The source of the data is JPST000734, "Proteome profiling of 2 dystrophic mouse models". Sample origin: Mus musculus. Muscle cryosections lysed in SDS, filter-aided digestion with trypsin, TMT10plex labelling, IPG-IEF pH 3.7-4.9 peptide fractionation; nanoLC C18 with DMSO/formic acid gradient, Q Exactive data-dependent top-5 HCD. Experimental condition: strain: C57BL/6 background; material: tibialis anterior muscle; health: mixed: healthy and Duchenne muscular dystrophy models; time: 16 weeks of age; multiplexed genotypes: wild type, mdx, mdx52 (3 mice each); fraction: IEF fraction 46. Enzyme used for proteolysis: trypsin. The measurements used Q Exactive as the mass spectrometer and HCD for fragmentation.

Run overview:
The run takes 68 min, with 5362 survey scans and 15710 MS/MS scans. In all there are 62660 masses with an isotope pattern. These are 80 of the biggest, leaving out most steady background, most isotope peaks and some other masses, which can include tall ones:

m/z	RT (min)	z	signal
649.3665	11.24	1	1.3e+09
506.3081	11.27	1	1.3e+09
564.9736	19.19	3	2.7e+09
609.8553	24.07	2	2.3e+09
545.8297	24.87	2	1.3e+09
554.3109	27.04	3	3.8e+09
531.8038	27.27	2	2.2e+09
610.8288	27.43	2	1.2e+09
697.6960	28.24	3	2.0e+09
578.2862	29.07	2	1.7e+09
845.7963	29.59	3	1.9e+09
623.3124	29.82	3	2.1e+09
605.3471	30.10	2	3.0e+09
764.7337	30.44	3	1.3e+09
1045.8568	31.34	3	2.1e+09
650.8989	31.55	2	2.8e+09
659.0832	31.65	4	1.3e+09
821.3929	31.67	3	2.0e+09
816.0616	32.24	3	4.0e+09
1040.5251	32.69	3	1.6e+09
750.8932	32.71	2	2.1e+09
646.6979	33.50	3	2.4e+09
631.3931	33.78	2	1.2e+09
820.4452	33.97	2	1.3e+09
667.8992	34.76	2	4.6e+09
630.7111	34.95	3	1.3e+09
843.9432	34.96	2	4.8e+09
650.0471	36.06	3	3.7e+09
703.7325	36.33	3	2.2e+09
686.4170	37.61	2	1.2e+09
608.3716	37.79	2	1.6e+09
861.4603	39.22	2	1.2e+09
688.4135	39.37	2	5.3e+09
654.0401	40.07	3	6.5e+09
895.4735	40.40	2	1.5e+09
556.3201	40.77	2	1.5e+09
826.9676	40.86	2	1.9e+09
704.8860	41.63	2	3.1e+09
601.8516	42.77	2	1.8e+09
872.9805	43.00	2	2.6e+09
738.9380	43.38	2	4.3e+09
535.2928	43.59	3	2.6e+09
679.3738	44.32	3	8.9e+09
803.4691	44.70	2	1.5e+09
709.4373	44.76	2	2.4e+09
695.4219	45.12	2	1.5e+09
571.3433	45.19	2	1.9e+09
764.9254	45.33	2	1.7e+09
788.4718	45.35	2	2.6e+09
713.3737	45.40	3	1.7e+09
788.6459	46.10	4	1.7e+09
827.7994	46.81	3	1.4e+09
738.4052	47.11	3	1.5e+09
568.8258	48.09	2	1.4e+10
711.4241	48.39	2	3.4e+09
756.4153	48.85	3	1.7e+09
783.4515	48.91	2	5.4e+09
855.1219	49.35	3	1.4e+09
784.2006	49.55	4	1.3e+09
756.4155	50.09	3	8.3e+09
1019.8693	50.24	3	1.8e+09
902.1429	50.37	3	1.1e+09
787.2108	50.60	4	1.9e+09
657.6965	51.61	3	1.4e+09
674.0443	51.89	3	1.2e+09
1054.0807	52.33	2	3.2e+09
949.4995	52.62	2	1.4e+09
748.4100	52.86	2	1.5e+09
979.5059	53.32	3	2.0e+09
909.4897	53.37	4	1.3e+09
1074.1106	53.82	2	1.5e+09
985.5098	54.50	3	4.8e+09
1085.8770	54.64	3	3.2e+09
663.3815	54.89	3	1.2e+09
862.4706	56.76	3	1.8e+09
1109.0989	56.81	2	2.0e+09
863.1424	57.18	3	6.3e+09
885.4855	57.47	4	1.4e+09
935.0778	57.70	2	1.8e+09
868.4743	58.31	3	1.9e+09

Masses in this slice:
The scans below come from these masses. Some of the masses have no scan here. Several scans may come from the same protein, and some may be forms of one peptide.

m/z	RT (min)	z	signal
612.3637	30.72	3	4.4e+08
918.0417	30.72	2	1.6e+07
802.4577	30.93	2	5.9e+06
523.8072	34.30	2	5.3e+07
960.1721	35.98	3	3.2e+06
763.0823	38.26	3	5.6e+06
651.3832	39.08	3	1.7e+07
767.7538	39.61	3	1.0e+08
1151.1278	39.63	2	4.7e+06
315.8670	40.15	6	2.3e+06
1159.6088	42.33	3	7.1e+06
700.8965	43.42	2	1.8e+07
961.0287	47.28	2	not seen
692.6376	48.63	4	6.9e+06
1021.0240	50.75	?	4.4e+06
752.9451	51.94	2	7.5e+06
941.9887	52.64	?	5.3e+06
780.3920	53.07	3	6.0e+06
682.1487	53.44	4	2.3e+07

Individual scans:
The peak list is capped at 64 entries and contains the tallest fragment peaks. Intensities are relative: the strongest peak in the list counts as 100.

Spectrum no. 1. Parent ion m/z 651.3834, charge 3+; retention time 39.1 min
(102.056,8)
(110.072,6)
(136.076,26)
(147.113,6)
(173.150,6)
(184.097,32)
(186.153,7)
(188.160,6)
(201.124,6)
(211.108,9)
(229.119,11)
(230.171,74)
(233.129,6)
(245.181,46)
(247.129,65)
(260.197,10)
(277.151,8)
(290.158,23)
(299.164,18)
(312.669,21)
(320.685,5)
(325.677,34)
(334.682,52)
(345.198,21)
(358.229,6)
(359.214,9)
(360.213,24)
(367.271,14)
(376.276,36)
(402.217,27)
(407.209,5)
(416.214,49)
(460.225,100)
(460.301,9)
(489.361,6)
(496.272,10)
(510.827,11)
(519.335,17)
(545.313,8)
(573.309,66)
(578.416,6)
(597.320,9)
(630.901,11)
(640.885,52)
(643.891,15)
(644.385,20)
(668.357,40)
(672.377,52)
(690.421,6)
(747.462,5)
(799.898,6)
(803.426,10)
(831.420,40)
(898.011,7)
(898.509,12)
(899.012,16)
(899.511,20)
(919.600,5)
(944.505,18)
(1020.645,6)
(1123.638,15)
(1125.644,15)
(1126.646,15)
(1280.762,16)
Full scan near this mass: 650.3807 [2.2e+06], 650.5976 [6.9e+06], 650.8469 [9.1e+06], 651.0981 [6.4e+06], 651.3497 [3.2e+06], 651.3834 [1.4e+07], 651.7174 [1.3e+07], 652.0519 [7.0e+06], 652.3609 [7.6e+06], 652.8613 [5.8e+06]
Shortlist:
* [+229.1629]-DDLVPYTGEK[+229.1629]K[+229.1629] | near certain, 99%
Assignments:
(102.056,8) imm. E
(110.072,6) ?
(136.076,26) imm. Y
(147.113,6) ?
(173.150,6) ?
(184.097,32) ?
(186.153,7) ?
(188.160,6) ?
(201.124,6) ?
(211.108,9) ?
(229.119,11) ?
(230.171,74) cleaved tag
(233.129,6) ?
(245.181,46) ?
(247.129,65) ?
(260.197,10) ?
(277.151,8) ?
(290.158,23) ?
(299.164,18) ?
(312.669,21) ?
(320.685,5) ?
(325.677,34) ?
(334.682,52) ?
(345.198,21) b1
(358.229,6) ?
(359.214,9) ?
(360.213,24) ?
(367.271,14) y2++
(376.276,36) y1
(402.217,27) ?
(407.209,5) ?
(416.214,49) ?
(460.225,100) b2
(460.301,9) y4++
(489.361,6) ?
(496.272,10) ?
(510.827,11) y5++
(519.335,17) ?
(545.313,8) a3
(573.309,66) b3
(578.416,6) ?
(597.320,9) ?
(630.901,11) ?
(640.885,52) y7++
(643.891,15) ?
(644.385,20) a4
(668.357,40) ?
(672.377,52) b4
(690.421,6) y8++
(747.462,5) ?
(799.898,6) ?
(803.426,10) ?
(831.420,40) ?
(898.011,7) ?
(898.509,12) ?
(899.012,16) ?
(899.511,20) ?
(919.600,5) y4
(944.505,18) ?
(1020.645,6) y5
(1123.638,15) ?
(1125.644,15) ?
(1126.646,15) ?
(1280.762,16) y7

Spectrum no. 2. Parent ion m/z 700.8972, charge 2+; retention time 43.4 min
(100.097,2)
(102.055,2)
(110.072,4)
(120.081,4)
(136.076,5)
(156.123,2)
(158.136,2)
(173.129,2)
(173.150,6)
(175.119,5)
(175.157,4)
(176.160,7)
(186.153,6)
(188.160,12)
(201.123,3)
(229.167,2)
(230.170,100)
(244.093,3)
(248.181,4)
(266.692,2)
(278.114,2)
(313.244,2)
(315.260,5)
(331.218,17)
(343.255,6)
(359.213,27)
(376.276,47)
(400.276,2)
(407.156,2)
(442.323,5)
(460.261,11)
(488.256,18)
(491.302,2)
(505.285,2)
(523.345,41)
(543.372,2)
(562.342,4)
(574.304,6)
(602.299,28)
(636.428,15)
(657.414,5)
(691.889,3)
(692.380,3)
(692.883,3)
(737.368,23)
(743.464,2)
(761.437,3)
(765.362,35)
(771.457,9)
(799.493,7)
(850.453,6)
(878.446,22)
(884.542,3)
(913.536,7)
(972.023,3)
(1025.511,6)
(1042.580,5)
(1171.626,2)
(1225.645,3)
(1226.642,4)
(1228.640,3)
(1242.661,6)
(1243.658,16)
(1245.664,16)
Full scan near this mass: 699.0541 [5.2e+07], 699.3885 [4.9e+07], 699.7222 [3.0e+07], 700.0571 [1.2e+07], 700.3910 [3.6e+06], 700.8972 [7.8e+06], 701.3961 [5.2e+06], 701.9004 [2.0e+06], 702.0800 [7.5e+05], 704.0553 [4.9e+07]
Shortlist:
* [+229.1629]-EENYIFK[+229.1629] | near certain, 99%
Assignments:
(100.097,2) ?
(102.055,2) imm. E
(110.072,4) ?
(120.081,4) imm. F
(136.076,5) imm. Y
(156.123,2) ?
(158.136,2) ?
(173.129,2) ?
(173.150,6) ?
(175.119,5) ?
(175.157,4) ?
(176.160,7) ?
(186.153,6) ?
(188.160,12) ?
(201.123,3) ?
(229.167,2) ?
(230.170,100) cleaved tag
(244.093,3) int(EN)
(248.181,4) ?
(266.692,2) ?
(278.114,2) int(NY)
(313.244,2) ?
(315.260,5) ?
(331.218,17) a1
(343.255,6) ?
(359.213,27) b1
(376.276,47) y1
(400.276,2) ?
(407.156,2) int(ENY)
(442.323,5) ?
(460.261,11) a2
(488.256,18) b2
(491.302,2) ?
(505.285,2) ?
(523.345,41) y2
(543.372,2) ?
(562.342,4) ?
(574.304,6) a3
(602.299,28) b3
(636.428,15) y3
(657.414,5) ?
(691.889,3) prec-H2O++
(692.380,3) prec-NH3++
(692.883,3) prec-NH3++ M+1
(737.368,23) a4
(743.464,2) ?
(761.437,3) ?
(765.362,35) b4
(771.457,9) ?
(799.493,7) y4
(850.453,6) a5
(878.446,22) b5
(884.542,3) ?
(913.536,7) y5
(972.023,3) ?
(1025.511,6) b6
(1042.580,5) y6
(1171.626,2) ?
(1225.645,3) ?
(1226.642,4) ?
(1228.640,3) ?
(1242.661,6) ?
(1243.658,16) ?
(1245.664,16) ?

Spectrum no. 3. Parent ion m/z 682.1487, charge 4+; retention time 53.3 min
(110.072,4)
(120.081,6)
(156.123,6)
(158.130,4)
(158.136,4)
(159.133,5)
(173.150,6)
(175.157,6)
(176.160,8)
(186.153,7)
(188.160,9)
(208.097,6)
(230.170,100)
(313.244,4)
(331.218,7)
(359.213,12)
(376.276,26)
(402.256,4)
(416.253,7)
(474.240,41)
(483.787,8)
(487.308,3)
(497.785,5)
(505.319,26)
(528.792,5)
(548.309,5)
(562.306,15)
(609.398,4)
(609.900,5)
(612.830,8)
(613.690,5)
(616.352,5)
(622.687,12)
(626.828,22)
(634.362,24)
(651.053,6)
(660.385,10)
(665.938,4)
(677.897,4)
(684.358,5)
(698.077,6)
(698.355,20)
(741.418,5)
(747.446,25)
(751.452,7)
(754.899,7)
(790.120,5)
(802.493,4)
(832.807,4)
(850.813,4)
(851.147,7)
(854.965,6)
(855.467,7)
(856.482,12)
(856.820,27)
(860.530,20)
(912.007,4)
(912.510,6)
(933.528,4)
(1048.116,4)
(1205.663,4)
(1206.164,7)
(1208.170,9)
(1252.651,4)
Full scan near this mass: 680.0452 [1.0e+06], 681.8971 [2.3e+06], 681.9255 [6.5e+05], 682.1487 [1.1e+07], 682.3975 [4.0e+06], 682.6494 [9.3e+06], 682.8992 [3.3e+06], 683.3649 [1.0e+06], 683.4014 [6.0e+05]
Shortlist:
* [+229.1629]-EDK[+229.1629]YEEE[+14.0157]IK[+229.1629]LLEEK[+229.1629] | very likely, 90%
Assignments:
(110.072,4) ?
(120.081,6) ?
(156.123,6) ?
(158.130,4) ?
(158.136,4) ?
(159.133,5) ?
(173.150,6) ?
(175.157,6) ?
(176.160,8) ?
(186.153,7) ?
(188.160,9) ?
(208.097,6) ?
(230.170,100) cleaved tag
(313.244,4) ?
(331.218,7) a1
(359.213,12) b1
(376.276,26) y1
(402.256,4) ?
(416.253,7) b3++
(474.240,41) b2
(483.787,8) ?
(487.308,3) y2-H2O
(497.785,5) b4++
(505.319,26) y2
(528.792,5) ?
(548.309,5) ?
(562.306,15) b5++
(609.398,4) y6++
(609.900,5) y6++ M+1
(612.830,8) ?
(613.690,5) ?
(616.352,5) y3-H2O
(622.687,12) b9+++
(626.828,22) b6++
(634.362,24) y3
(651.053,6) ?
(660.385,10) b10+++
(665.938,4) y7++
(677.897,4) prec-NH3++++
(684.358,5) ?
(698.077,6) b11+++
(698.355,20) b7++
(741.418,5) ?
(747.446,25) y4
(751.452,7) y12+++
(754.899,7) b8++
(790.120,5) ?
(802.493,4) ?
(832.807,4) ?
(850.813,4) ?
(851.147,7) ?
(854.965,6) ?
(855.467,7) ?
(856.482,12) ?
(856.820,27) ?
(860.530,20) y5
(912.007,4) ?
(912.510,6) ?
(933.528,4) b9++
(1048.116,4) ?
(1205.663,4) ?
(1206.164,7) ?
(1208.170,9) ?
(1252.651,4) b6

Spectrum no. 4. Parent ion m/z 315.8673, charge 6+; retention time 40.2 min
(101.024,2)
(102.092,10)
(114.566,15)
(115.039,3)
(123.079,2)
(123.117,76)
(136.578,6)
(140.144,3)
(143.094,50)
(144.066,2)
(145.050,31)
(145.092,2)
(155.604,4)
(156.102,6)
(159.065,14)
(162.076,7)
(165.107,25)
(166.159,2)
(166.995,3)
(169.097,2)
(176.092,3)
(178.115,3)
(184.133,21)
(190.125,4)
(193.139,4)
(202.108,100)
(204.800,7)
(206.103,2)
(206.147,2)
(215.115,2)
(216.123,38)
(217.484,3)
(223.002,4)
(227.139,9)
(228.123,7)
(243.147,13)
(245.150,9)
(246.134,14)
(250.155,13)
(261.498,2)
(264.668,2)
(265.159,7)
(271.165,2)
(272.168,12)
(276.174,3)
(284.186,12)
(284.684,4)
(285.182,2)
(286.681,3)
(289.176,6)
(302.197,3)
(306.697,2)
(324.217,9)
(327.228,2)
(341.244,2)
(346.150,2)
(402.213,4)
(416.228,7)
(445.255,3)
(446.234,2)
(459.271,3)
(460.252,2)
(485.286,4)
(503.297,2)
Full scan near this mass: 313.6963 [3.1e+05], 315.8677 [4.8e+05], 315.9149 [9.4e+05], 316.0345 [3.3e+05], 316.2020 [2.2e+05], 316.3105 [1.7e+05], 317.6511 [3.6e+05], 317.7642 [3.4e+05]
Shortlist: no confident match

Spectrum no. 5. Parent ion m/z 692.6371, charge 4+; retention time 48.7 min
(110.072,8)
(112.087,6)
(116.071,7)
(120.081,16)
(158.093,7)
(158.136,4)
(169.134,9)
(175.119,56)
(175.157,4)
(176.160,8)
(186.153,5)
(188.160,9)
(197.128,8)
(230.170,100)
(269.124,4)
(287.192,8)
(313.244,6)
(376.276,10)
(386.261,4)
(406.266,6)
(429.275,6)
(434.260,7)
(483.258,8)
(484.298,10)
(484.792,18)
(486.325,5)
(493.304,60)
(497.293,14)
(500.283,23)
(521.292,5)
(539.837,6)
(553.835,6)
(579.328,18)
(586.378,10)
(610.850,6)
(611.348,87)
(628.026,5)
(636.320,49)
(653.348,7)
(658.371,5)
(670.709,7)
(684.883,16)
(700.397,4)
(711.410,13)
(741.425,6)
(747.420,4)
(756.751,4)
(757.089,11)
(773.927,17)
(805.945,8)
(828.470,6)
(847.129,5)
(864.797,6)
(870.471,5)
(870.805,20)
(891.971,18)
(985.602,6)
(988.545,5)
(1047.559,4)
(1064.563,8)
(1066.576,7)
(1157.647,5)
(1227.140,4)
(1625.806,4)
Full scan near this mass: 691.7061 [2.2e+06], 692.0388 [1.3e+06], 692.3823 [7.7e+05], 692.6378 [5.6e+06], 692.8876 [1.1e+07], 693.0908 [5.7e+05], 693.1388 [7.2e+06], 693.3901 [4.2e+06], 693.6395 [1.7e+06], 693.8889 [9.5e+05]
Shortlist:
* [+229.1629]-GFSDK[+229.1629]LDFLEGDQK[+229.1629]PVER | near certain, 99%
Assignments:
(110.072,8) ?
(112.087,6) imm. R-NH3
(116.071,7) ?
(120.081,16) imm. F
(158.093,7) y1-NH3
(158.136,4) ?
(169.134,9) int(PV-CO)
(175.119,56) y1
(175.157,4) ?
(176.160,8) ?
(186.153,5) ?
(188.160,9) ?
(197.128,8) int(PV)
(230.170,100) cleaved tag
(269.124,4) ?
(287.192,8) b1
(313.244,6) ?
(376.276,10) ?
(386.261,4) ?
(406.266,6) a2
(429.275,6) y5++
(434.260,7) b2
(483.258,8) y4-NH3
(484.298,10) y6-H2O++
(484.792,18) y6-NH3++
(486.325,5) int(QK[+229.1629])
(493.304,60) y6++
(497.293,14) b5++
(500.283,23) y4
(521.292,5) b3
(539.837,6) ?
(553.835,6) b6++
(579.328,18) y8++
(586.378,10) int(DK[+229.1629]L)
(610.850,6) ?
(611.348,87) b7++
(628.026,5) ?
(636.320,49) b4
(653.348,7) ?
(658.371,5) int(GDQK[+229.1629])
(670.709,7) ?
(684.883,16) b8++
(700.397,4) y10++
(711.410,13) y14+++
(741.425,6) b9++
(747.420,4) ?
(756.751,4) b14+++
(757.089,11) b14+++ M+1
(773.927,17) y11++
(805.945,8) b10++
(828.470,6) ?
(847.129,5) ?
(864.797,6) ?
(870.471,5) ?
(870.805,20) ?
(891.971,18) b12++
(985.602,6) y6
(988.545,5) ?
(1047.559,4) ?
(1064.563,8) ?
(1066.576,7) ?
(1157.647,5) y8
(1227.140,4) ?
(1625.806,4) ?

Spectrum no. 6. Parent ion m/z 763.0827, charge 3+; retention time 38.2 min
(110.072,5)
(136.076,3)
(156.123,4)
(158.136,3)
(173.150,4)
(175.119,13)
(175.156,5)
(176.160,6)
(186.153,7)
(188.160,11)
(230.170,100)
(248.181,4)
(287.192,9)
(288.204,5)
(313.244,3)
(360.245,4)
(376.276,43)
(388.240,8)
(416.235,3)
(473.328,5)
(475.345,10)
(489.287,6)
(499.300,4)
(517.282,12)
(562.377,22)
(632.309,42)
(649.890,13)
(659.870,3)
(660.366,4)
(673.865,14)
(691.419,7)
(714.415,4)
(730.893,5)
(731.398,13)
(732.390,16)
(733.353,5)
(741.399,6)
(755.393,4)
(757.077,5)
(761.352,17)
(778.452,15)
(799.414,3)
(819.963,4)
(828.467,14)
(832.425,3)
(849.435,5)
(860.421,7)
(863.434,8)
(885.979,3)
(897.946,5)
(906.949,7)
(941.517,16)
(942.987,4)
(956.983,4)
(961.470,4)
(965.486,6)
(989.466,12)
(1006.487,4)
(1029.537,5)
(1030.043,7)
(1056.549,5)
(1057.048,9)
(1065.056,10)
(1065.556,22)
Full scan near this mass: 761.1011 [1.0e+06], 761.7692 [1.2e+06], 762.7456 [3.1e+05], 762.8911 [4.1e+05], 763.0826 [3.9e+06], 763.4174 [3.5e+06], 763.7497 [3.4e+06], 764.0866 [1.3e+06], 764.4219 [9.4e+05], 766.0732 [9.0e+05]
Shortlist:
* [+229.1629]-GTEDEVEK[+229.1629]YSESVK[+229.1629] | near certain, 99%
Assignments:
(110.072,5) ?
(136.076,3) imm. Y
(156.123,4) ?
(158.136,3) ?
(173.150,4) ?
(175.119,13) ?
(175.156,5) ?
(176.160,6) ?
(186.153,7) ?
(188.160,11) ?
(230.170,100) cleaved tag
(248.181,4) ?
(287.192,9) b1
(288.204,5) ?
(313.244,3) ?
(360.245,4) a2
(376.276,43) y1
(388.240,8) b2
(416.235,3) ?
(473.328,5) ?
(475.345,10) y2
(489.287,6) a3
(499.300,4) ?
(517.282,12) b3
(562.377,22) y3
(632.309,42) b4
(649.890,13) y7++
(659.870,3) ?
(660.366,4) ?
(673.865,14) b8++
(691.419,7) y4
(714.415,4) y8++
(730.893,5) ?
(731.398,13) ?
(732.390,16) ?
(733.353,5) a5
(741.399,6) ?
(755.393,4) b9++
(757.077,5) prec-H2O+++
(761.352,17) b5
(778.452,15) y5
(799.414,3) ?
(819.963,4) ?
(828.467,14) y10++
(832.425,3) a6
(849.435,5) ?
(860.421,7) b6
(863.434,8) b11++
(885.979,3) y11++
(897.946,5) b12-H2O++
(906.949,7) b12++
(941.517,16) y6
(942.987,4) ?
(956.983,4) ?
(961.470,4) a7
(965.486,6) ?
(989.466,12) b7
(1006.487,4) ?
(1029.537,5) ?
(1030.043,7) ?
(1056.549,5) ?
(1057.048,9) ?
(1065.056,10) ?
(1065.556,22) ?

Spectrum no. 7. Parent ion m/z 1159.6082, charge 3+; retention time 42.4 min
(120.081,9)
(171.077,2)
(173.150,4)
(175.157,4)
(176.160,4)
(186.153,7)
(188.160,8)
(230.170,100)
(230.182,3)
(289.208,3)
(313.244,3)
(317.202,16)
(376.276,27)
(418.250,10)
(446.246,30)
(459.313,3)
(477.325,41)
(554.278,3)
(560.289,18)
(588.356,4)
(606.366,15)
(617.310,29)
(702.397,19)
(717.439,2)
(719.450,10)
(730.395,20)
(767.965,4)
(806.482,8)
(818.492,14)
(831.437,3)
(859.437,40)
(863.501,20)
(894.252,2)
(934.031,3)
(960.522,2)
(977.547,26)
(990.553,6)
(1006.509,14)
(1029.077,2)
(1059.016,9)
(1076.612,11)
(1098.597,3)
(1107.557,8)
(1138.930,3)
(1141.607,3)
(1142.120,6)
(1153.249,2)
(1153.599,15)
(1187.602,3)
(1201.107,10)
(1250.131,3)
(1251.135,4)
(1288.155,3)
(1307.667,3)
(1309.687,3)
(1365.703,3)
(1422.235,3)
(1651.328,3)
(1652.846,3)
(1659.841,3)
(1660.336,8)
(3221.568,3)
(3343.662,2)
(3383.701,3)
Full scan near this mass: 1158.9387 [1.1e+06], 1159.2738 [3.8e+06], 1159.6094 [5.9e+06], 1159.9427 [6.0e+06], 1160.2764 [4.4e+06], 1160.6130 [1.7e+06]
Shortlist:
* [+229.1629]-SENGLEFTSSGSANTETTK[+229.1629]VNGSLETK[+229.1629] with an M+1 precursor | very likely, 85%
* [+229.1629]-SENGLEFTSSGSAN[+0.9840]TETTK[+229.1629]VNGSLETK[+229.1629] | long shot, 15%
Either deamidation, or the instrument picked a heavier isotope.
Assignments under the best match:
(120.081,9) imm. F
(171.077,2) ?
(173.150,4) ?
(175.157,4) ?
(176.160,4) ?
(186.153,7) ?
(188.160,8) ?
(230.170,100) cleaved tag
(230.182,3) ?
(289.208,3) a1
(313.244,3) ?
(317.202,16) b1
(376.276,27) y1
(418.250,10) a2
(446.246,30) b2
(459.313,3) y2-H2O
(477.325,41) y2
(554.278,3) ?
(560.289,18) b3
(588.356,4) y3-H2O
(606.366,15) y3
(617.310,29) b4
(702.397,19) a5
(717.439,2) y9++
(719.450,10) y4
(730.395,20) b5
(767.965,4) y10++
(806.482,8) y5
(818.492,14) y11++
(831.437,3) a6
(859.437,40) b6
(863.501,20) y6
(894.252,2) ?
(934.031,3) ?
(960.522,2) y7-NH3
(977.547,26) y7
(990.553,6) y14++
(1006.509,14) b7
(1029.077,2) ?
(1059.016,9) ?
(1076.612,11) y8
(1098.597,3) ?
(1107.557,8) b8
(1138.930,3) ?
(1141.607,3) y18++
(1142.120,6) ?
(1153.249,2) ?
(1153.599,15) prec-NH3+++
(1187.602,3) ?
(1201.107,10) ?
(1250.131,3) b20++
(1251.135,4) ?
(1288.155,3) ?
(1307.667,3) ?
(1309.687,3) ?
(1365.703,3) ?
(1422.235,3) ?
(1651.328,3) ?
(1652.846,3) ?
(1659.841,3) ?
(1660.336,8) ?
(3221.568,3) ?
(3343.662,2) ?
(3383.701,3) ?

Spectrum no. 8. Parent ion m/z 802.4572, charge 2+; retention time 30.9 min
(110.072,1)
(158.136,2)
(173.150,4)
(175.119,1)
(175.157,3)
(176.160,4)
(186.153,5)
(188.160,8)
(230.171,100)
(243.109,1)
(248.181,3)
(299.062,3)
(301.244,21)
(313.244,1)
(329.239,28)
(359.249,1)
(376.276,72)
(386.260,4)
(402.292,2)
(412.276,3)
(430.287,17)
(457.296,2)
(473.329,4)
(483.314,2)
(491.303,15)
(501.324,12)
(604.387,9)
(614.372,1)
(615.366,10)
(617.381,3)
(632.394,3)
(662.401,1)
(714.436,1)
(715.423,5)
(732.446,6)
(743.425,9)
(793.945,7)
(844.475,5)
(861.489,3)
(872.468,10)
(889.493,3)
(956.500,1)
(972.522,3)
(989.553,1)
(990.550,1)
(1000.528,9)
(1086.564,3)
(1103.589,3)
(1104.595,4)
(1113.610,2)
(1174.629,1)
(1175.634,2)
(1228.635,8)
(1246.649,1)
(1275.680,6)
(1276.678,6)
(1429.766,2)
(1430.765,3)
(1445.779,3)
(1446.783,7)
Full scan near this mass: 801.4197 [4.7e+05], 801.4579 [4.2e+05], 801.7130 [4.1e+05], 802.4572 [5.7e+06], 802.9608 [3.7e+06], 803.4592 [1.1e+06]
Shortlist:
* [+229.1629]-VTANQEQIDK[+229.1629] | near certain, 99%
Assignments:
(110.072,1) ?
(158.136,2) ?
(173.150,4) ?
(175.119,1) ?
(175.157,3) ?
(176.160,4) ?
(186.153,5) ?
(188.160,8) ?
(230.171,100) cleaved tag
(243.109,1) int(NQ)
(248.181,3) ?
(299.062,3) ?
(301.244,21) a1
(313.244,1) ?
(329.239,28) b1
(359.249,1) y1-NH3
(376.276,72) y1
(386.260,4) ?
(402.292,2) a2
(412.276,3) b2-H2O
(430.287,17) b2
(457.296,2) ?
(473.329,4) a3
(483.314,2) b3-H2O
(491.303,15) y2
(501.324,12) b3
(604.387,9) y3
(614.372,1) ?
(615.366,10) b4
(617.381,3) ?
(632.394,3) ?
(662.401,1) ?
(714.436,1) y4-H2O
(715.423,5) y4-NH3
(732.446,6) y4
(743.425,9) b5
(793.945,7) prec-NH3++
(844.475,5) a6
(861.489,3) y5
(872.468,10) b6
(889.493,3) ?
(956.500,1) ?
(972.522,3) y6-NH3
(989.553,1) y6
(990.550,1) y6 M+1
(1000.528,9) b7
(1086.564,3) y7-NH3
(1103.589,3) y7
(1104.595,4) y7 M+1
(1113.610,2) b8
(1174.629,1) y8
(1175.634,2) ?
(1228.635,8) b9
(1246.649,1) ?
(1275.680,6) y9
(1276.678,6) y9 M+1
(1429.766,2) ?
(1430.765,3) ?
(1445.779,3) ?
(1446.783,7) ?

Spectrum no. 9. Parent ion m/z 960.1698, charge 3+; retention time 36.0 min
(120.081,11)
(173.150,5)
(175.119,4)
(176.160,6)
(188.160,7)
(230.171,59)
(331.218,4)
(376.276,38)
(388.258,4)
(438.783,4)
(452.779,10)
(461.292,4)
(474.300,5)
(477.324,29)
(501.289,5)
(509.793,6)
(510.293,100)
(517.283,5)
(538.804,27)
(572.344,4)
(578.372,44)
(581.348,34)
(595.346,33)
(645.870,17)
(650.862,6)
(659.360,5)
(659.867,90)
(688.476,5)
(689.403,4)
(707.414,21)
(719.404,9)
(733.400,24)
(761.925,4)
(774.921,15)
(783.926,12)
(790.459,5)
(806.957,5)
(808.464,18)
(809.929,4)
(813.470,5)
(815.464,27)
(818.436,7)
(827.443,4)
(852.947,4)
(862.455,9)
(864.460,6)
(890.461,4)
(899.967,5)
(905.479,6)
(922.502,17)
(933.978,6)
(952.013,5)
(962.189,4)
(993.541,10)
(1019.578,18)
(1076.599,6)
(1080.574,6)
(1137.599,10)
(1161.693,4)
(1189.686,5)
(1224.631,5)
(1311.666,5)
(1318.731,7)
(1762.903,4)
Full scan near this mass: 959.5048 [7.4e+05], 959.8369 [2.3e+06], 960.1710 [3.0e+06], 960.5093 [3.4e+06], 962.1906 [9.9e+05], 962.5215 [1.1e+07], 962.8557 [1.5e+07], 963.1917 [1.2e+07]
Shortlist:
* [+229.1629]-TK[+229.1629]SEN[+0.9840]GLEFTSSGSANTETTK[+229.1629] with an M+1 precursor | very likely, 90%
Assignments:
(120.081,11) imm. F
(173.150,5) ?
(175.119,4) ?
(176.160,6) ?
(188.160,7) ?
(230.171,59) cleaved tag
(331.218,4) b1
(376.276,38) y1
(388.258,4) b3++
(438.783,4) ?
(452.779,10) b4++
(461.292,4) ?
(474.300,5) ?
(477.324,29) y2
(501.289,5) b5-H2O++
(509.793,6) ?
(510.293,100) b5++
(517.283,5) ?
(538.804,27) b6++
(572.344,4) ?
(578.372,44) y3
(581.348,34) ?
(595.346,33) b7++
(645.870,17) ?
(650.862,6) b8-H2O++
(659.360,5) ?
(659.867,90) b8++
(688.476,5) b2
(689.403,4) y4-H2O
(707.414,21) y4
(719.404,9) ?
(733.400,24) b9++
(761.925,4) ?
(774.921,15) b10-H2O++
(783.926,12) b10++
(790.459,5) y5-H2O
(806.957,5) ?
(808.464,18) y5
(809.929,4) ?
(813.470,5) ?
(815.464,27) ?
(818.436,7) b11-H2O++
(827.443,4) b11++
(852.947,4) ?
(862.455,9) ?
(864.460,6) ?
(890.461,4) b13-H2O++
(899.967,5) ?
(905.479,6) y6-NH3
(922.502,17) y6
(933.978,6) b14-H2O++
(952.013,5) ?
(962.189,4) ?
(993.541,10) y7
(1019.578,18) b5
(1076.599,6) b6
(1080.574,6) y8
(1137.599,10) y9
(1161.693,4) a7
(1189.686,5) b7
(1224.631,5) y10
(1311.666,5) y11
(1318.731,7) b8
(1762.903,4) ?

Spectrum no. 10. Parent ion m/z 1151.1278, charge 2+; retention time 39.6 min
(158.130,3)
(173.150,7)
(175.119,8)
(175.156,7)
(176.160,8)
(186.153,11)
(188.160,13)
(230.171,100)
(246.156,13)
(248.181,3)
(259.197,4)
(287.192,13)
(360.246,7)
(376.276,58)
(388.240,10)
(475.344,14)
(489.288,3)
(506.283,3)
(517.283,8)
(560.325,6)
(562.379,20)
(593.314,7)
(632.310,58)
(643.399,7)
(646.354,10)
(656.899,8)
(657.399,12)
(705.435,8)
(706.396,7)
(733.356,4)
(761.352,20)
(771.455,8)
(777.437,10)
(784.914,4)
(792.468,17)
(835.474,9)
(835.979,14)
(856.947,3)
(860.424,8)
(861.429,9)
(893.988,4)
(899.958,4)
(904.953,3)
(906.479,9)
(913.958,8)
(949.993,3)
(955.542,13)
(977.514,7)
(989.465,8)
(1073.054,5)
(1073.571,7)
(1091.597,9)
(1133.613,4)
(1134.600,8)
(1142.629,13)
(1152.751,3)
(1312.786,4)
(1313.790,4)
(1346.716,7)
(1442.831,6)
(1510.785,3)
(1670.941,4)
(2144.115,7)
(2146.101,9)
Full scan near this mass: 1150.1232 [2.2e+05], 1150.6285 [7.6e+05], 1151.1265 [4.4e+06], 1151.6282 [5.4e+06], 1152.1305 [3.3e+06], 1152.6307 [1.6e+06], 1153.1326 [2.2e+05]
Against scan 6, the neutral mass is about 14.01 Da heavier. The peaks in common include that scan's b3, b4, b5, b6, b7, y1, y2 and y3. Shifted by that mass, divided by the ion's charge: scan 6's b12++ to 913.958, y4 to 705.435, y5 to 792.468, y7++ to 656.899, y10++ to 835.474.
Shortlist:
* [+229.1629]-GTEDEVEK[+229.1629]YSE[+14.0157]SVK[+229.1629] | very likely, 90%
Assignments:
(158.130,3) ?
(173.150,7) ?
(175.119,8) ?
(175.156,7) ?
(176.160,8) ?
(186.153,11) ?
(188.160,13) ?
(230.171,100) cleaved tag
(246.156,13) ?
(248.181,3) ?
(259.197,4) a1
(287.192,13) b1
(360.246,7) a2
(376.276,58) y1
(388.240,10) b2
(475.344,14) y2
(489.288,3) a3
(506.283,3) ?
(517.283,8) b3
(560.325,6) ?
(562.379,20) y3
(593.314,7) ?
(632.310,58) b4
(643.399,7) ?
(646.354,10) ?
(656.899,8) y7++
(657.399,12) y7++ M+1
(705.435,8) y4
(706.396,7) ?
(733.356,4) a5
(761.352,20) b5
(771.455,8) ?
(777.437,10) ?
(784.914,4) ?
(792.468,17) y5
(835.474,9) y10++
(835.979,14) y10++ M+1
(856.947,3) ?
(860.424,8) b6
(861.429,9) b11-H2O++
(893.988,4) ?
(899.958,4) ?
(904.953,3) b12-H2O++
(906.479,9) ?
(913.958,8) b12++
(949.993,3) ?
(955.542,13) ?
(977.514,7) ?
(989.465,8) b7
(1073.054,5) ?
(1073.571,7) ?
(1091.597,9) ?
(1133.613,4) ?
(1134.600,8) ?
(1142.629,13) ?
(1152.751,3) ?
(1312.786,4) y7
(1313.790,4) y7 M+1
(1346.716,7) b8
(1442.831,6) ?
(1510.785,3) ?
(1670.941,4) ?
(2144.115,7) ?
(2146.101,9) ?

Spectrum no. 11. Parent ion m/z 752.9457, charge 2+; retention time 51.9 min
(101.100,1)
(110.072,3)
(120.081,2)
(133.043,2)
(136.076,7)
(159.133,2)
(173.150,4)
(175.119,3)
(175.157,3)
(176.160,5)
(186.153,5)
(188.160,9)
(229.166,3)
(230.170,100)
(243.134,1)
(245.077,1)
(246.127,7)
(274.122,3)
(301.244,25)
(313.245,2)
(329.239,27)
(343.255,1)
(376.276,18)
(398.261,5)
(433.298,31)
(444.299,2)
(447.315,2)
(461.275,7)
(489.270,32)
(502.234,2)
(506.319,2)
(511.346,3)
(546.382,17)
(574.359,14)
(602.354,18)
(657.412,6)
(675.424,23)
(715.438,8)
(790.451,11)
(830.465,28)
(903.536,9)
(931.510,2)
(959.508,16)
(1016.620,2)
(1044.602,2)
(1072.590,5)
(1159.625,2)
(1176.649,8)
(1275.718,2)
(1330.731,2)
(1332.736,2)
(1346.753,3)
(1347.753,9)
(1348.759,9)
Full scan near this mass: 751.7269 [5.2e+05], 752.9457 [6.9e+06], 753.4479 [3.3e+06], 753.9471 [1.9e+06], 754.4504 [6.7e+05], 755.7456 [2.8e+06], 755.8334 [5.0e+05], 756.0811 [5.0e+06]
Shortlist:
* [+229.1629]-VC[+57.0215]IIDEIGK[+229.1629] | near certain, 99%
Assignments:
(101.100,1) ?
(110.072,3) ?
(120.081,2) ?
(133.043,2) imm. C(cam)
(136.076,7) ?
(159.133,2) ?
(173.150,4) ?
(175.119,3) ?
(175.157,3) ?
(176.160,5) ?
(186.153,5) ?
(188.160,9) ?
(229.166,3) ?
(230.170,100) cleaved tag
(243.134,1) int(EI)
(245.077,1) int(DE)
(246.127,7) int(C[+57.0215]I-CO)
(274.122,3) int(C[+57.0215]I)
(301.244,25) a1
(313.245,2) ?
(329.239,27) b1
(343.255,1) ?
(376.276,18) y1
(398.261,5) ?
(433.298,31) y2
(444.299,2) ?
(447.315,2) ?
(461.275,7) a2
(489.270,32) b2
(502.234,2) int(C[+57.0215]IID)
(506.319,2) ?
(511.346,3) ?
(546.382,17) y3
(574.359,14) a3
(602.354,18) b3
(657.412,6) y4-H2O
(675.424,23) y4
(715.438,8) b4
(790.451,11) y5
(830.465,28) b5
(903.536,9) y6
(931.510,2) a6
(959.508,16) b6
(1016.620,2) y7
(1044.602,2) a7
(1072.590,5) b7
(1159.625,2) y8-NH3
(1176.649,8) y8
(1275.718,2) ?
(1330.731,2) ?
(1332.736,2) ?
(1346.753,3) ?
(1347.753,9) ?
(1348.759,9) ?

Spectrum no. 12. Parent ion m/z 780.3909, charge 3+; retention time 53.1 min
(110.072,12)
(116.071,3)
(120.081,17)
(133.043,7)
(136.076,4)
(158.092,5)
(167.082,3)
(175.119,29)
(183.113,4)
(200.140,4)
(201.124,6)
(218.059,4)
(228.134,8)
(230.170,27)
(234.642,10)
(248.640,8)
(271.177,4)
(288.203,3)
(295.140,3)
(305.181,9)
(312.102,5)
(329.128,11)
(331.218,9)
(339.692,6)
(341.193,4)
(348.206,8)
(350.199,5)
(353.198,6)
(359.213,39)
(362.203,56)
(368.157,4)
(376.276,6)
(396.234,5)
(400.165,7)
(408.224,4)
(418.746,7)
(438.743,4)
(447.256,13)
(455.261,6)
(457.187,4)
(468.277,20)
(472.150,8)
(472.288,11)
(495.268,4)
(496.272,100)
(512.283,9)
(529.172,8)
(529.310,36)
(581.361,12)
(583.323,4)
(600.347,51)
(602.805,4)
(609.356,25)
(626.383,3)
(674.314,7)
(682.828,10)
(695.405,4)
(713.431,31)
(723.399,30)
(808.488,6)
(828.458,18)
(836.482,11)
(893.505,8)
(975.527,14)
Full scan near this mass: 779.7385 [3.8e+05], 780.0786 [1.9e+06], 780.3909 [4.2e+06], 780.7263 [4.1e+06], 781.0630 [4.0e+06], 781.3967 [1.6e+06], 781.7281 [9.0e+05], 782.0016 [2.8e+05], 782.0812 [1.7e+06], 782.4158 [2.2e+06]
Shortlist:
* [+229.1629]-EHINLGC[+57.0215]D[-18.0106]VDFDIAGPSIR | toss-up, 45%
* [+229.1629]-EHINLGC[+57.0215]DVD[-18.0106]FDIAGPSIR | toss-up, 45%
These differ only in where the modification sits.
Assignments under the best match:
(110.072,12) imm. H
(116.071,3) ?
(120.081,17) imm. F
(133.043,7) imm. C(cam)
(136.076,4) ?
(158.092,5) y1-NH3
(167.082,3) ?
(175.119,29) y1
(183.113,4) int(SI-H2O)
(200.140,4) ?
(201.124,6) int(SI)
(218.059,4) int(GC[+57.0215])
(228.134,8) y4-NH3++
(230.170,27) cleaved tag
(234.642,10) ?
(248.640,8) b2++
(271.177,4) y2-NH3
(288.203,3) y2
(295.140,3) ?
(305.181,9) b3++
(312.102,5) ?
(329.128,11) ?
(331.218,9) a1
(339.692,6) ?
(341.193,4) ?
(348.206,8) ?
(350.199,5) ?
(353.198,6) b4-H2O++
(359.213,39) b1
(362.203,56) b4++
(368.157,4) ?
(376.276,6) ?
(396.234,5) ?
(400.165,7) ?
(408.224,4) ?
(418.746,7) b5++
(438.743,4) b6-NH3++
(447.256,13) b6++
(455.261,6) y4-NH3
(457.187,4) ?
(468.277,20) a2
(472.150,8) int(C[+57.0215]D[-18.0106]VD)
(472.288,11) y4
(495.268,4) ?
(496.272,100) b2
(512.283,9) y5-NH3
(529.172,8) ?
(529.310,36) y5
(581.361,12) a3
(583.323,4) y6-NH3
(600.347,51) y6
(602.805,4) ?
(609.356,25) b3
(626.383,3) ?
(674.314,7) b10-NH3++
(682.828,10) b10++
(695.405,4) a4
(713.431,31) y7
(723.399,30) b4
(808.488,6) a5
(828.458,18) y8
(836.482,11) b5
(893.505,8) b6
(975.527,14) y9

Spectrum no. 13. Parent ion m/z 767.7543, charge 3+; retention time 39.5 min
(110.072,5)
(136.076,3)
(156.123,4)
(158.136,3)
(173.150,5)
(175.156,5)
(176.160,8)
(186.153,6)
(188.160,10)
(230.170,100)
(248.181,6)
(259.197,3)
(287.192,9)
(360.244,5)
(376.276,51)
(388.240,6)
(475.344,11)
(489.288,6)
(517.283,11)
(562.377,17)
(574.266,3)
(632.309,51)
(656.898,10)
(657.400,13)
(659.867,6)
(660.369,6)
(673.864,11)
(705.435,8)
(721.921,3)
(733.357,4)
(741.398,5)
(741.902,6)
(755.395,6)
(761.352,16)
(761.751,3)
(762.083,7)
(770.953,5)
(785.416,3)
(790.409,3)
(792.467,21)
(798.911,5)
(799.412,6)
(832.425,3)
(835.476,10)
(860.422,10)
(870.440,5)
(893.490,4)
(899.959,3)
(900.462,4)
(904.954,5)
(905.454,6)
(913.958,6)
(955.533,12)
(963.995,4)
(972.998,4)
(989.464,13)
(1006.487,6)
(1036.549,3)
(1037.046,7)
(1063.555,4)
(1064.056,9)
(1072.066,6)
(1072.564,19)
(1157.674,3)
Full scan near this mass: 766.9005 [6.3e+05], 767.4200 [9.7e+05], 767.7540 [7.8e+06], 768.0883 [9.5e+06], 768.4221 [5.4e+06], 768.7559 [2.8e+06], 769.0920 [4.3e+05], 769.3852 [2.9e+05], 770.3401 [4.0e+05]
The same neutral mass as scan 10, in a different charge state and at about the same time. Shared peaks include scan 10's b12++, y1, y2, y3, y4, y5, y7++ and y10++.
Shortlist:
* [+229.1629]-GTEDEVEK[+229.1629]YSE[+14.0157]SVK[+229.1629] | very likely, 90%
Assignments:
(110.072,5) ?
(136.076,3) imm. Y
(156.123,4) ?
(158.136,3) ?
(173.150,5) ?
(175.156,5) ?
(176.160,8) ?
(186.153,6) ?
(188.160,10) ?
(230.170,100) cleaved tag
(248.181,6) ?
(259.197,3) a1
(287.192,9) b1
(360.244,5) a2
(376.276,51) y1
(388.240,6) b2
(475.344,11) y2
(489.288,6) a3
(517.283,11) b3
(562.377,17) y3
(574.266,3) ?
(632.309,51) b4
(656.898,10) y7++
(657.400,13) y7++ M+1
(659.867,6) ?
(660.369,6) ?
(673.864,11) b8++
(705.435,8) y4
(721.921,3) ?
(733.357,4) a5
(741.398,5) ?
(741.902,6) ?
(755.395,6) b9++
(761.352,16) b5
(761.751,3) prec-H2O+++
(762.083,7) prec-NH3+++
(770.953,5) y9++
(785.416,3) ?
(790.409,3) ?
(792.467,21) y5
(798.911,5) b10++
(799.412,6) b10++ M+1
(832.425,3) a6
(835.476,10) y10++
(860.422,10) b6
(870.440,5) b11++
(893.490,4) ?
(899.959,3) ?
(900.462,4) ?
(904.954,5) b12-H2O++
(905.454,6) b12-H2O++ M+1
(913.958,6) b12++
(955.533,12) y6
(963.995,4) ?
(972.998,4) ?
(989.464,13) b7
(1006.487,6) ?
(1036.549,3) ?
(1037.046,7) ?
(1063.555,4) ?
(1064.056,9) ?
(1072.066,6) ?
(1072.564,19) ?
(1157.674,3) ?

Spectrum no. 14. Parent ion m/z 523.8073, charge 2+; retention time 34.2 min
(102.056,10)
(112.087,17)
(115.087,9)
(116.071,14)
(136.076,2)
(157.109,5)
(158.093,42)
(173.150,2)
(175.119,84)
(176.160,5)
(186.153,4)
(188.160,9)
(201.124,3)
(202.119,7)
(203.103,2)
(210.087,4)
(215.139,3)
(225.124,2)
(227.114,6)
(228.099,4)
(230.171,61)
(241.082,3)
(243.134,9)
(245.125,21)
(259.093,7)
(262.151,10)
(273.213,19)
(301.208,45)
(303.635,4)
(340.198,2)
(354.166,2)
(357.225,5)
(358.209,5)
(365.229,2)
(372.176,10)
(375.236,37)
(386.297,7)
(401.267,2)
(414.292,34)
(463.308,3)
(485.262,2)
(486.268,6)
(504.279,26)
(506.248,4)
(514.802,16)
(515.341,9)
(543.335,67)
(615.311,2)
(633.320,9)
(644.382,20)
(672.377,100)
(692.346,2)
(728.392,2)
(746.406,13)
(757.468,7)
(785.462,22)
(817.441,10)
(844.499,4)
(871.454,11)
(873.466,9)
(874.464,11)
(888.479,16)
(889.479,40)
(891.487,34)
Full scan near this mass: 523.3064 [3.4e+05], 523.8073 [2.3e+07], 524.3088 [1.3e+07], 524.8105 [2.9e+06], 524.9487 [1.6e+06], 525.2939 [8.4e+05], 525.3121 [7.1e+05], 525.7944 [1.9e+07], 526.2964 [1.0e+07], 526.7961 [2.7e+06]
Shortlist:
* [+229.1629]-ALEEISR | very likely, 85%
* [+229.1629]-ALEELSR | long shot, 15%
The I/L forms fit the peaks equally well.
Assignments under the best match:
(102.056,10) imm. E
(112.087,17) imm. R-NH3
(115.087,9) ?
(116.071,14) ?
(136.076,2) ?
(157.109,5) y1-H2O
(158.093,42) y1-NH3
(173.150,2) ?
(175.119,84) y1
(176.160,5) ?
(186.153,4) ?
(188.160,9) ?
(201.124,3) int(IS)
(202.119,7) ?
(203.103,2) ?
(210.087,4) ?
(215.139,3) int(LE-CO)
(225.124,2) int(LE-H2O)
(227.114,6) ?
(228.099,4) ?
(230.171,61) cleaved tag
(241.082,3) int(EE-H2O)
(243.134,9) int(LE)
(245.125,21) y2-NH3
(259.093,7) int(EE)
(262.151,10) y2
(273.213,19) a1
(301.208,45) b1
(303.635,4) ?
(340.198,2) ?
(354.166,2) int(LEE-H2O)
(357.225,5) y3-H2O
(358.209,5) y3-NH3
(365.229,2) ?
(372.176,10) int(LEE)
(375.236,37) y3
(386.297,7) a2
(401.267,2) ?
(414.292,34) b2
(463.308,3) ?
(485.262,2) int(LEEI)
(486.268,6) y4-H2O
(504.279,26) y4
(506.248,4) ?
(514.802,16) prec-H2O++
(515.341,9) a3
(543.335,67) b3
(615.311,2) y5-H2O
(633.320,9) y5
(644.382,20) a4
(672.377,100) b4
(692.346,2) ?
(728.392,2) y6-H2O
(746.406,13) y6
(757.468,7) a5
(785.462,22) b5
(817.441,10) ?
(844.499,4) ?
(871.454,11) ?
(873.466,9) ?
(874.464,11) ?
(888.479,16) ?
(889.479,40) ?
(891.487,34) ?

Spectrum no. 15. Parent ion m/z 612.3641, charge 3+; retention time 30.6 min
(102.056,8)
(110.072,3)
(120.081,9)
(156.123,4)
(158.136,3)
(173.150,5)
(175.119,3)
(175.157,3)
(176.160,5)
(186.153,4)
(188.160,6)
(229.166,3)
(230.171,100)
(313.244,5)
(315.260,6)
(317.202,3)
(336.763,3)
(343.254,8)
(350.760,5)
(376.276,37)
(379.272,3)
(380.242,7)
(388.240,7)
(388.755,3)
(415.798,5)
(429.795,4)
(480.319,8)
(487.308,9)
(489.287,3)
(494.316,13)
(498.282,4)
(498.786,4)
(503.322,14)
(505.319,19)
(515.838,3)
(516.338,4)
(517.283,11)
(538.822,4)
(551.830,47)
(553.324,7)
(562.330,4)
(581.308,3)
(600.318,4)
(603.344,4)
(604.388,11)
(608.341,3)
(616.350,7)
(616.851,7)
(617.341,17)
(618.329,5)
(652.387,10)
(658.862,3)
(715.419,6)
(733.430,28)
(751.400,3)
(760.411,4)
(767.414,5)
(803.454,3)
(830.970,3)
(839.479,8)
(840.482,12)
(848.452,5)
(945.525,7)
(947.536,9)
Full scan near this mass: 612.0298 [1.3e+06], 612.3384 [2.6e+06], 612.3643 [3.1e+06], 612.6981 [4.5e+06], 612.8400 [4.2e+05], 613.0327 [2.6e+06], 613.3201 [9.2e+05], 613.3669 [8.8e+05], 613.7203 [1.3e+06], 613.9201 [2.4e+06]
Shortlist:
* [+229.1629]-LK[+229.1629]GTEDEVEK[+229.1629] | near certain, 99%
Assignments:
(102.056,8) imm. E
(110.072,3) ?
(120.081,9) ?
(156.123,4) ?
(158.136,3) ?
(173.150,5) ?
(175.119,3) ?
(175.157,3) ?
(176.160,5) ?
(186.153,4) ?
(188.160,6) ?
(229.166,3) ?
(230.171,100) cleaved tag
(313.244,5) ?
(315.260,6) a1
(317.202,3) ?
(336.763,3) ?
(343.254,8) b1
(350.760,5) b2++
(376.276,37) y1
(379.272,3) b3++
(380.242,7) ?
(388.240,7) ?
(388.755,3) ?
(415.798,5) ?
(429.795,4) b4++
(480.319,8) ?
(487.308,9) y2-H2O
(489.287,3) ?
(494.316,13) b5++
(498.282,4) y9+++
(498.786,4) ?
(503.322,14) ?
(505.319,19) y2
(515.838,3) ?
(516.338,4) int(K[+229.1629]GT)
(517.283,11) ?
(538.822,4) ?
(551.830,47) b6++
(553.324,7) ?
(562.330,4) ?
(581.308,3) ?
(600.318,4) ?
(603.344,4) ?
(604.388,11) y3
(608.341,3) ?
(616.350,7) b7++
(616.851,7) b7++ M+1
(617.341,17) ?
(618.329,5) ?
(652.387,10) ?
(658.862,3) ?
(715.419,6) y4-H2O
(733.430,28) y4
(751.400,3) ?
(760.411,4) ?
(767.414,5) ?
(803.454,3) ?
(830.970,3) ?
(839.479,8) ?
(840.482,12) ?
(848.452,5) y5
(945.525,7) ?
(947.536,9) ?

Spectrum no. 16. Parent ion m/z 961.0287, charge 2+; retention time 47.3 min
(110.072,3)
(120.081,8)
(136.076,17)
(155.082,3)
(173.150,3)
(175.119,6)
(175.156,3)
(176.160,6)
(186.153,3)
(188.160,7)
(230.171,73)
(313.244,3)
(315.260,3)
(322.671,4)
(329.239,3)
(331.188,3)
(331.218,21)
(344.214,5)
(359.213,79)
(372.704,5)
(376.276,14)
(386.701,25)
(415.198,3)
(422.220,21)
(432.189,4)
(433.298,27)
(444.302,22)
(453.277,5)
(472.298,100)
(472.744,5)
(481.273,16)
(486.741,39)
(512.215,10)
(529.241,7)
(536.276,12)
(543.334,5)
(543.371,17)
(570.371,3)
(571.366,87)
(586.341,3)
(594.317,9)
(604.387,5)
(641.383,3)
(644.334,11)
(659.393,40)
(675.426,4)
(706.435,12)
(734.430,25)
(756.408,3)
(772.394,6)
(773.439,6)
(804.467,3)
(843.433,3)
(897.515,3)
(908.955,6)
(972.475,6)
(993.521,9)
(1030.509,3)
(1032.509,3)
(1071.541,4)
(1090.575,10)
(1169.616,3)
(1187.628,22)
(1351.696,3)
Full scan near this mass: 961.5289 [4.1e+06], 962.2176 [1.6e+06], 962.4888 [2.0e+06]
Shortlist:
* [+229.1629]-ELVYPPGYNPEGK[+229.1629] | near certain, 99%
Assignments:
(110.072,3) ?
(120.081,8) ?
(136.076,17) imm. Y
(155.082,3) int(PG)
(173.150,3) ?
(175.119,6) ?
(175.156,3) ?
(176.160,6) ?
(186.153,3) ?
(188.160,7) ?
(230.171,73) cleaved tag
(313.244,3) ?
(315.260,3) ?
(322.671,4) ?
(329.239,3) ?
(331.188,3) ?
(331.218,21) a1
(344.214,5) ?
(359.213,79) b1
(372.704,5) ?
(376.276,14) y1
(386.701,25) ?
(415.198,3) int(YPPG)
(422.220,21) ?
(432.189,4) int(PGYN)
(433.298,27) y2
(444.302,22) a2
(453.277,5) ?
(472.298,100) b2
(472.744,5) ?
(481.273,16) ?
(486.741,39) ?
(512.215,10) ?
(529.241,7) int(PPGYN)
(536.276,12) ?
(543.334,5) ?
(543.371,17) a3
(570.371,3) ?
(571.366,87) b3
(586.341,3) ?
(594.317,9) y9++
(604.387,5) ?
(641.383,3) y4-H2O
(644.334,11) ?
(659.393,40) y4
(675.426,4) ?
(706.435,12) a4
(734.430,25) b4
(756.408,3) y5-NH3
(772.394,6) ?
(773.439,6) y5
(804.467,3) ?
(843.433,3) ?
(897.515,3) ?
(908.955,6) ?
(972.475,6) ?
(993.521,9) y7
(1030.509,3) ?
(1032.509,3) ?
(1071.541,4) ?
(1090.575,10) y8
(1169.616,3) y9-H2O
(1187.628,22) y9
(1351.696,3) ?

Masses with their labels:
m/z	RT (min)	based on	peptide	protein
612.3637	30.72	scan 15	[+229.1629]-LK[+229.1629]GTEDEVEK[+229.1629]	Tpm2
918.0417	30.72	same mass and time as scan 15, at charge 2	[+229.1629]-LK[+229.1629]GTEDEVEK[+229.1629]	Tpm2
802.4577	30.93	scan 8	[+229.1629]-VTANQEQIDK[+229.1629]	Xrcc6
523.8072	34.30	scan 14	[+229.1629]-ALEEISR	Acads (or a close relative)
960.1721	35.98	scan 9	[+229.1629]-TK[+229.1629]SEN[+0.9840]GLEFTSSGSANTETTK[+229.1629] with an M+1 precursor	Vdac1
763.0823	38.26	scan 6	[+229.1629]-GTEDEVEK[+229.1629]YSESVK[+229.1629]	Tpm2
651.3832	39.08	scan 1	[+229.1629]-DDLVPYTGEK[+229.1629]K[+229.1629]	Tmod4
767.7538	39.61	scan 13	[+229.1629]-GTEDEVEK[+229.1629]YSE[+14.0157]SVK[+229.1629]	Tpm2
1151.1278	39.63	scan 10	[+229.1629]-GTEDEVEK[+229.1629]YSE[+14.0157]SVK[+229.1629]	Tpm2
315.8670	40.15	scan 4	no label	-
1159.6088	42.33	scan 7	[+229.1629]-SENGLEFTSSGSANTETTK[+229.1629]VNGSLETK[+229.1629] with an M+1 precursor	Vdac1
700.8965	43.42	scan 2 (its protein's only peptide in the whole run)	[+229.1629]-EENYIFK[+229.1629]	Mars2 (rests on one peptide)
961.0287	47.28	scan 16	[+229.1629]-ELVYPPGYNPEGK[+229.1629]	Xrcc6
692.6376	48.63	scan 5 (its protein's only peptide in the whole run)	[+229.1629]-GFSDK[+229.1629]LDFLEGDQK[+229.1629]PVER	Ebna1bp2 (rests on one peptide)
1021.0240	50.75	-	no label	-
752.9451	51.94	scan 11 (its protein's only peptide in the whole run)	[+229.1629]-VC[+57.0215]IIDEIGK[+229.1629]	Ntpcr (rests on one peptide)
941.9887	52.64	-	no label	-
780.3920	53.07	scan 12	[+229.1629]-EHINLGC[+57.0215]D[-18.0106]VDFDIAGPSIR (site uncertain)	Vdac1
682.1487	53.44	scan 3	[+229.1629]-EDK[+229.1629]YEEE[+14.0157]IK[+229.1629]LLEEK[+229.1629]	Tpm2

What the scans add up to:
- Scans 3, 6, 10, 13 and 15: 3 peptides of Tropomyosin beta chain (Tpm2, P58774). These scans cover residues 50-65 and 218-231 of its 284 residues.
- Scans 7, 9 and 12: 3 peptides of Non-selective voltage-gated ion channel VDAC1 (Vdac1, Q60932). These scans cover residues 46-74 and 134-152 of its 296 residues.
- Scans 8 and 16: 2 peptides of X-ray repair cross-complementing protein 6 (Xrcc6, P23475). These scans cover residues 450-459 and 525-537 of its 608 residues.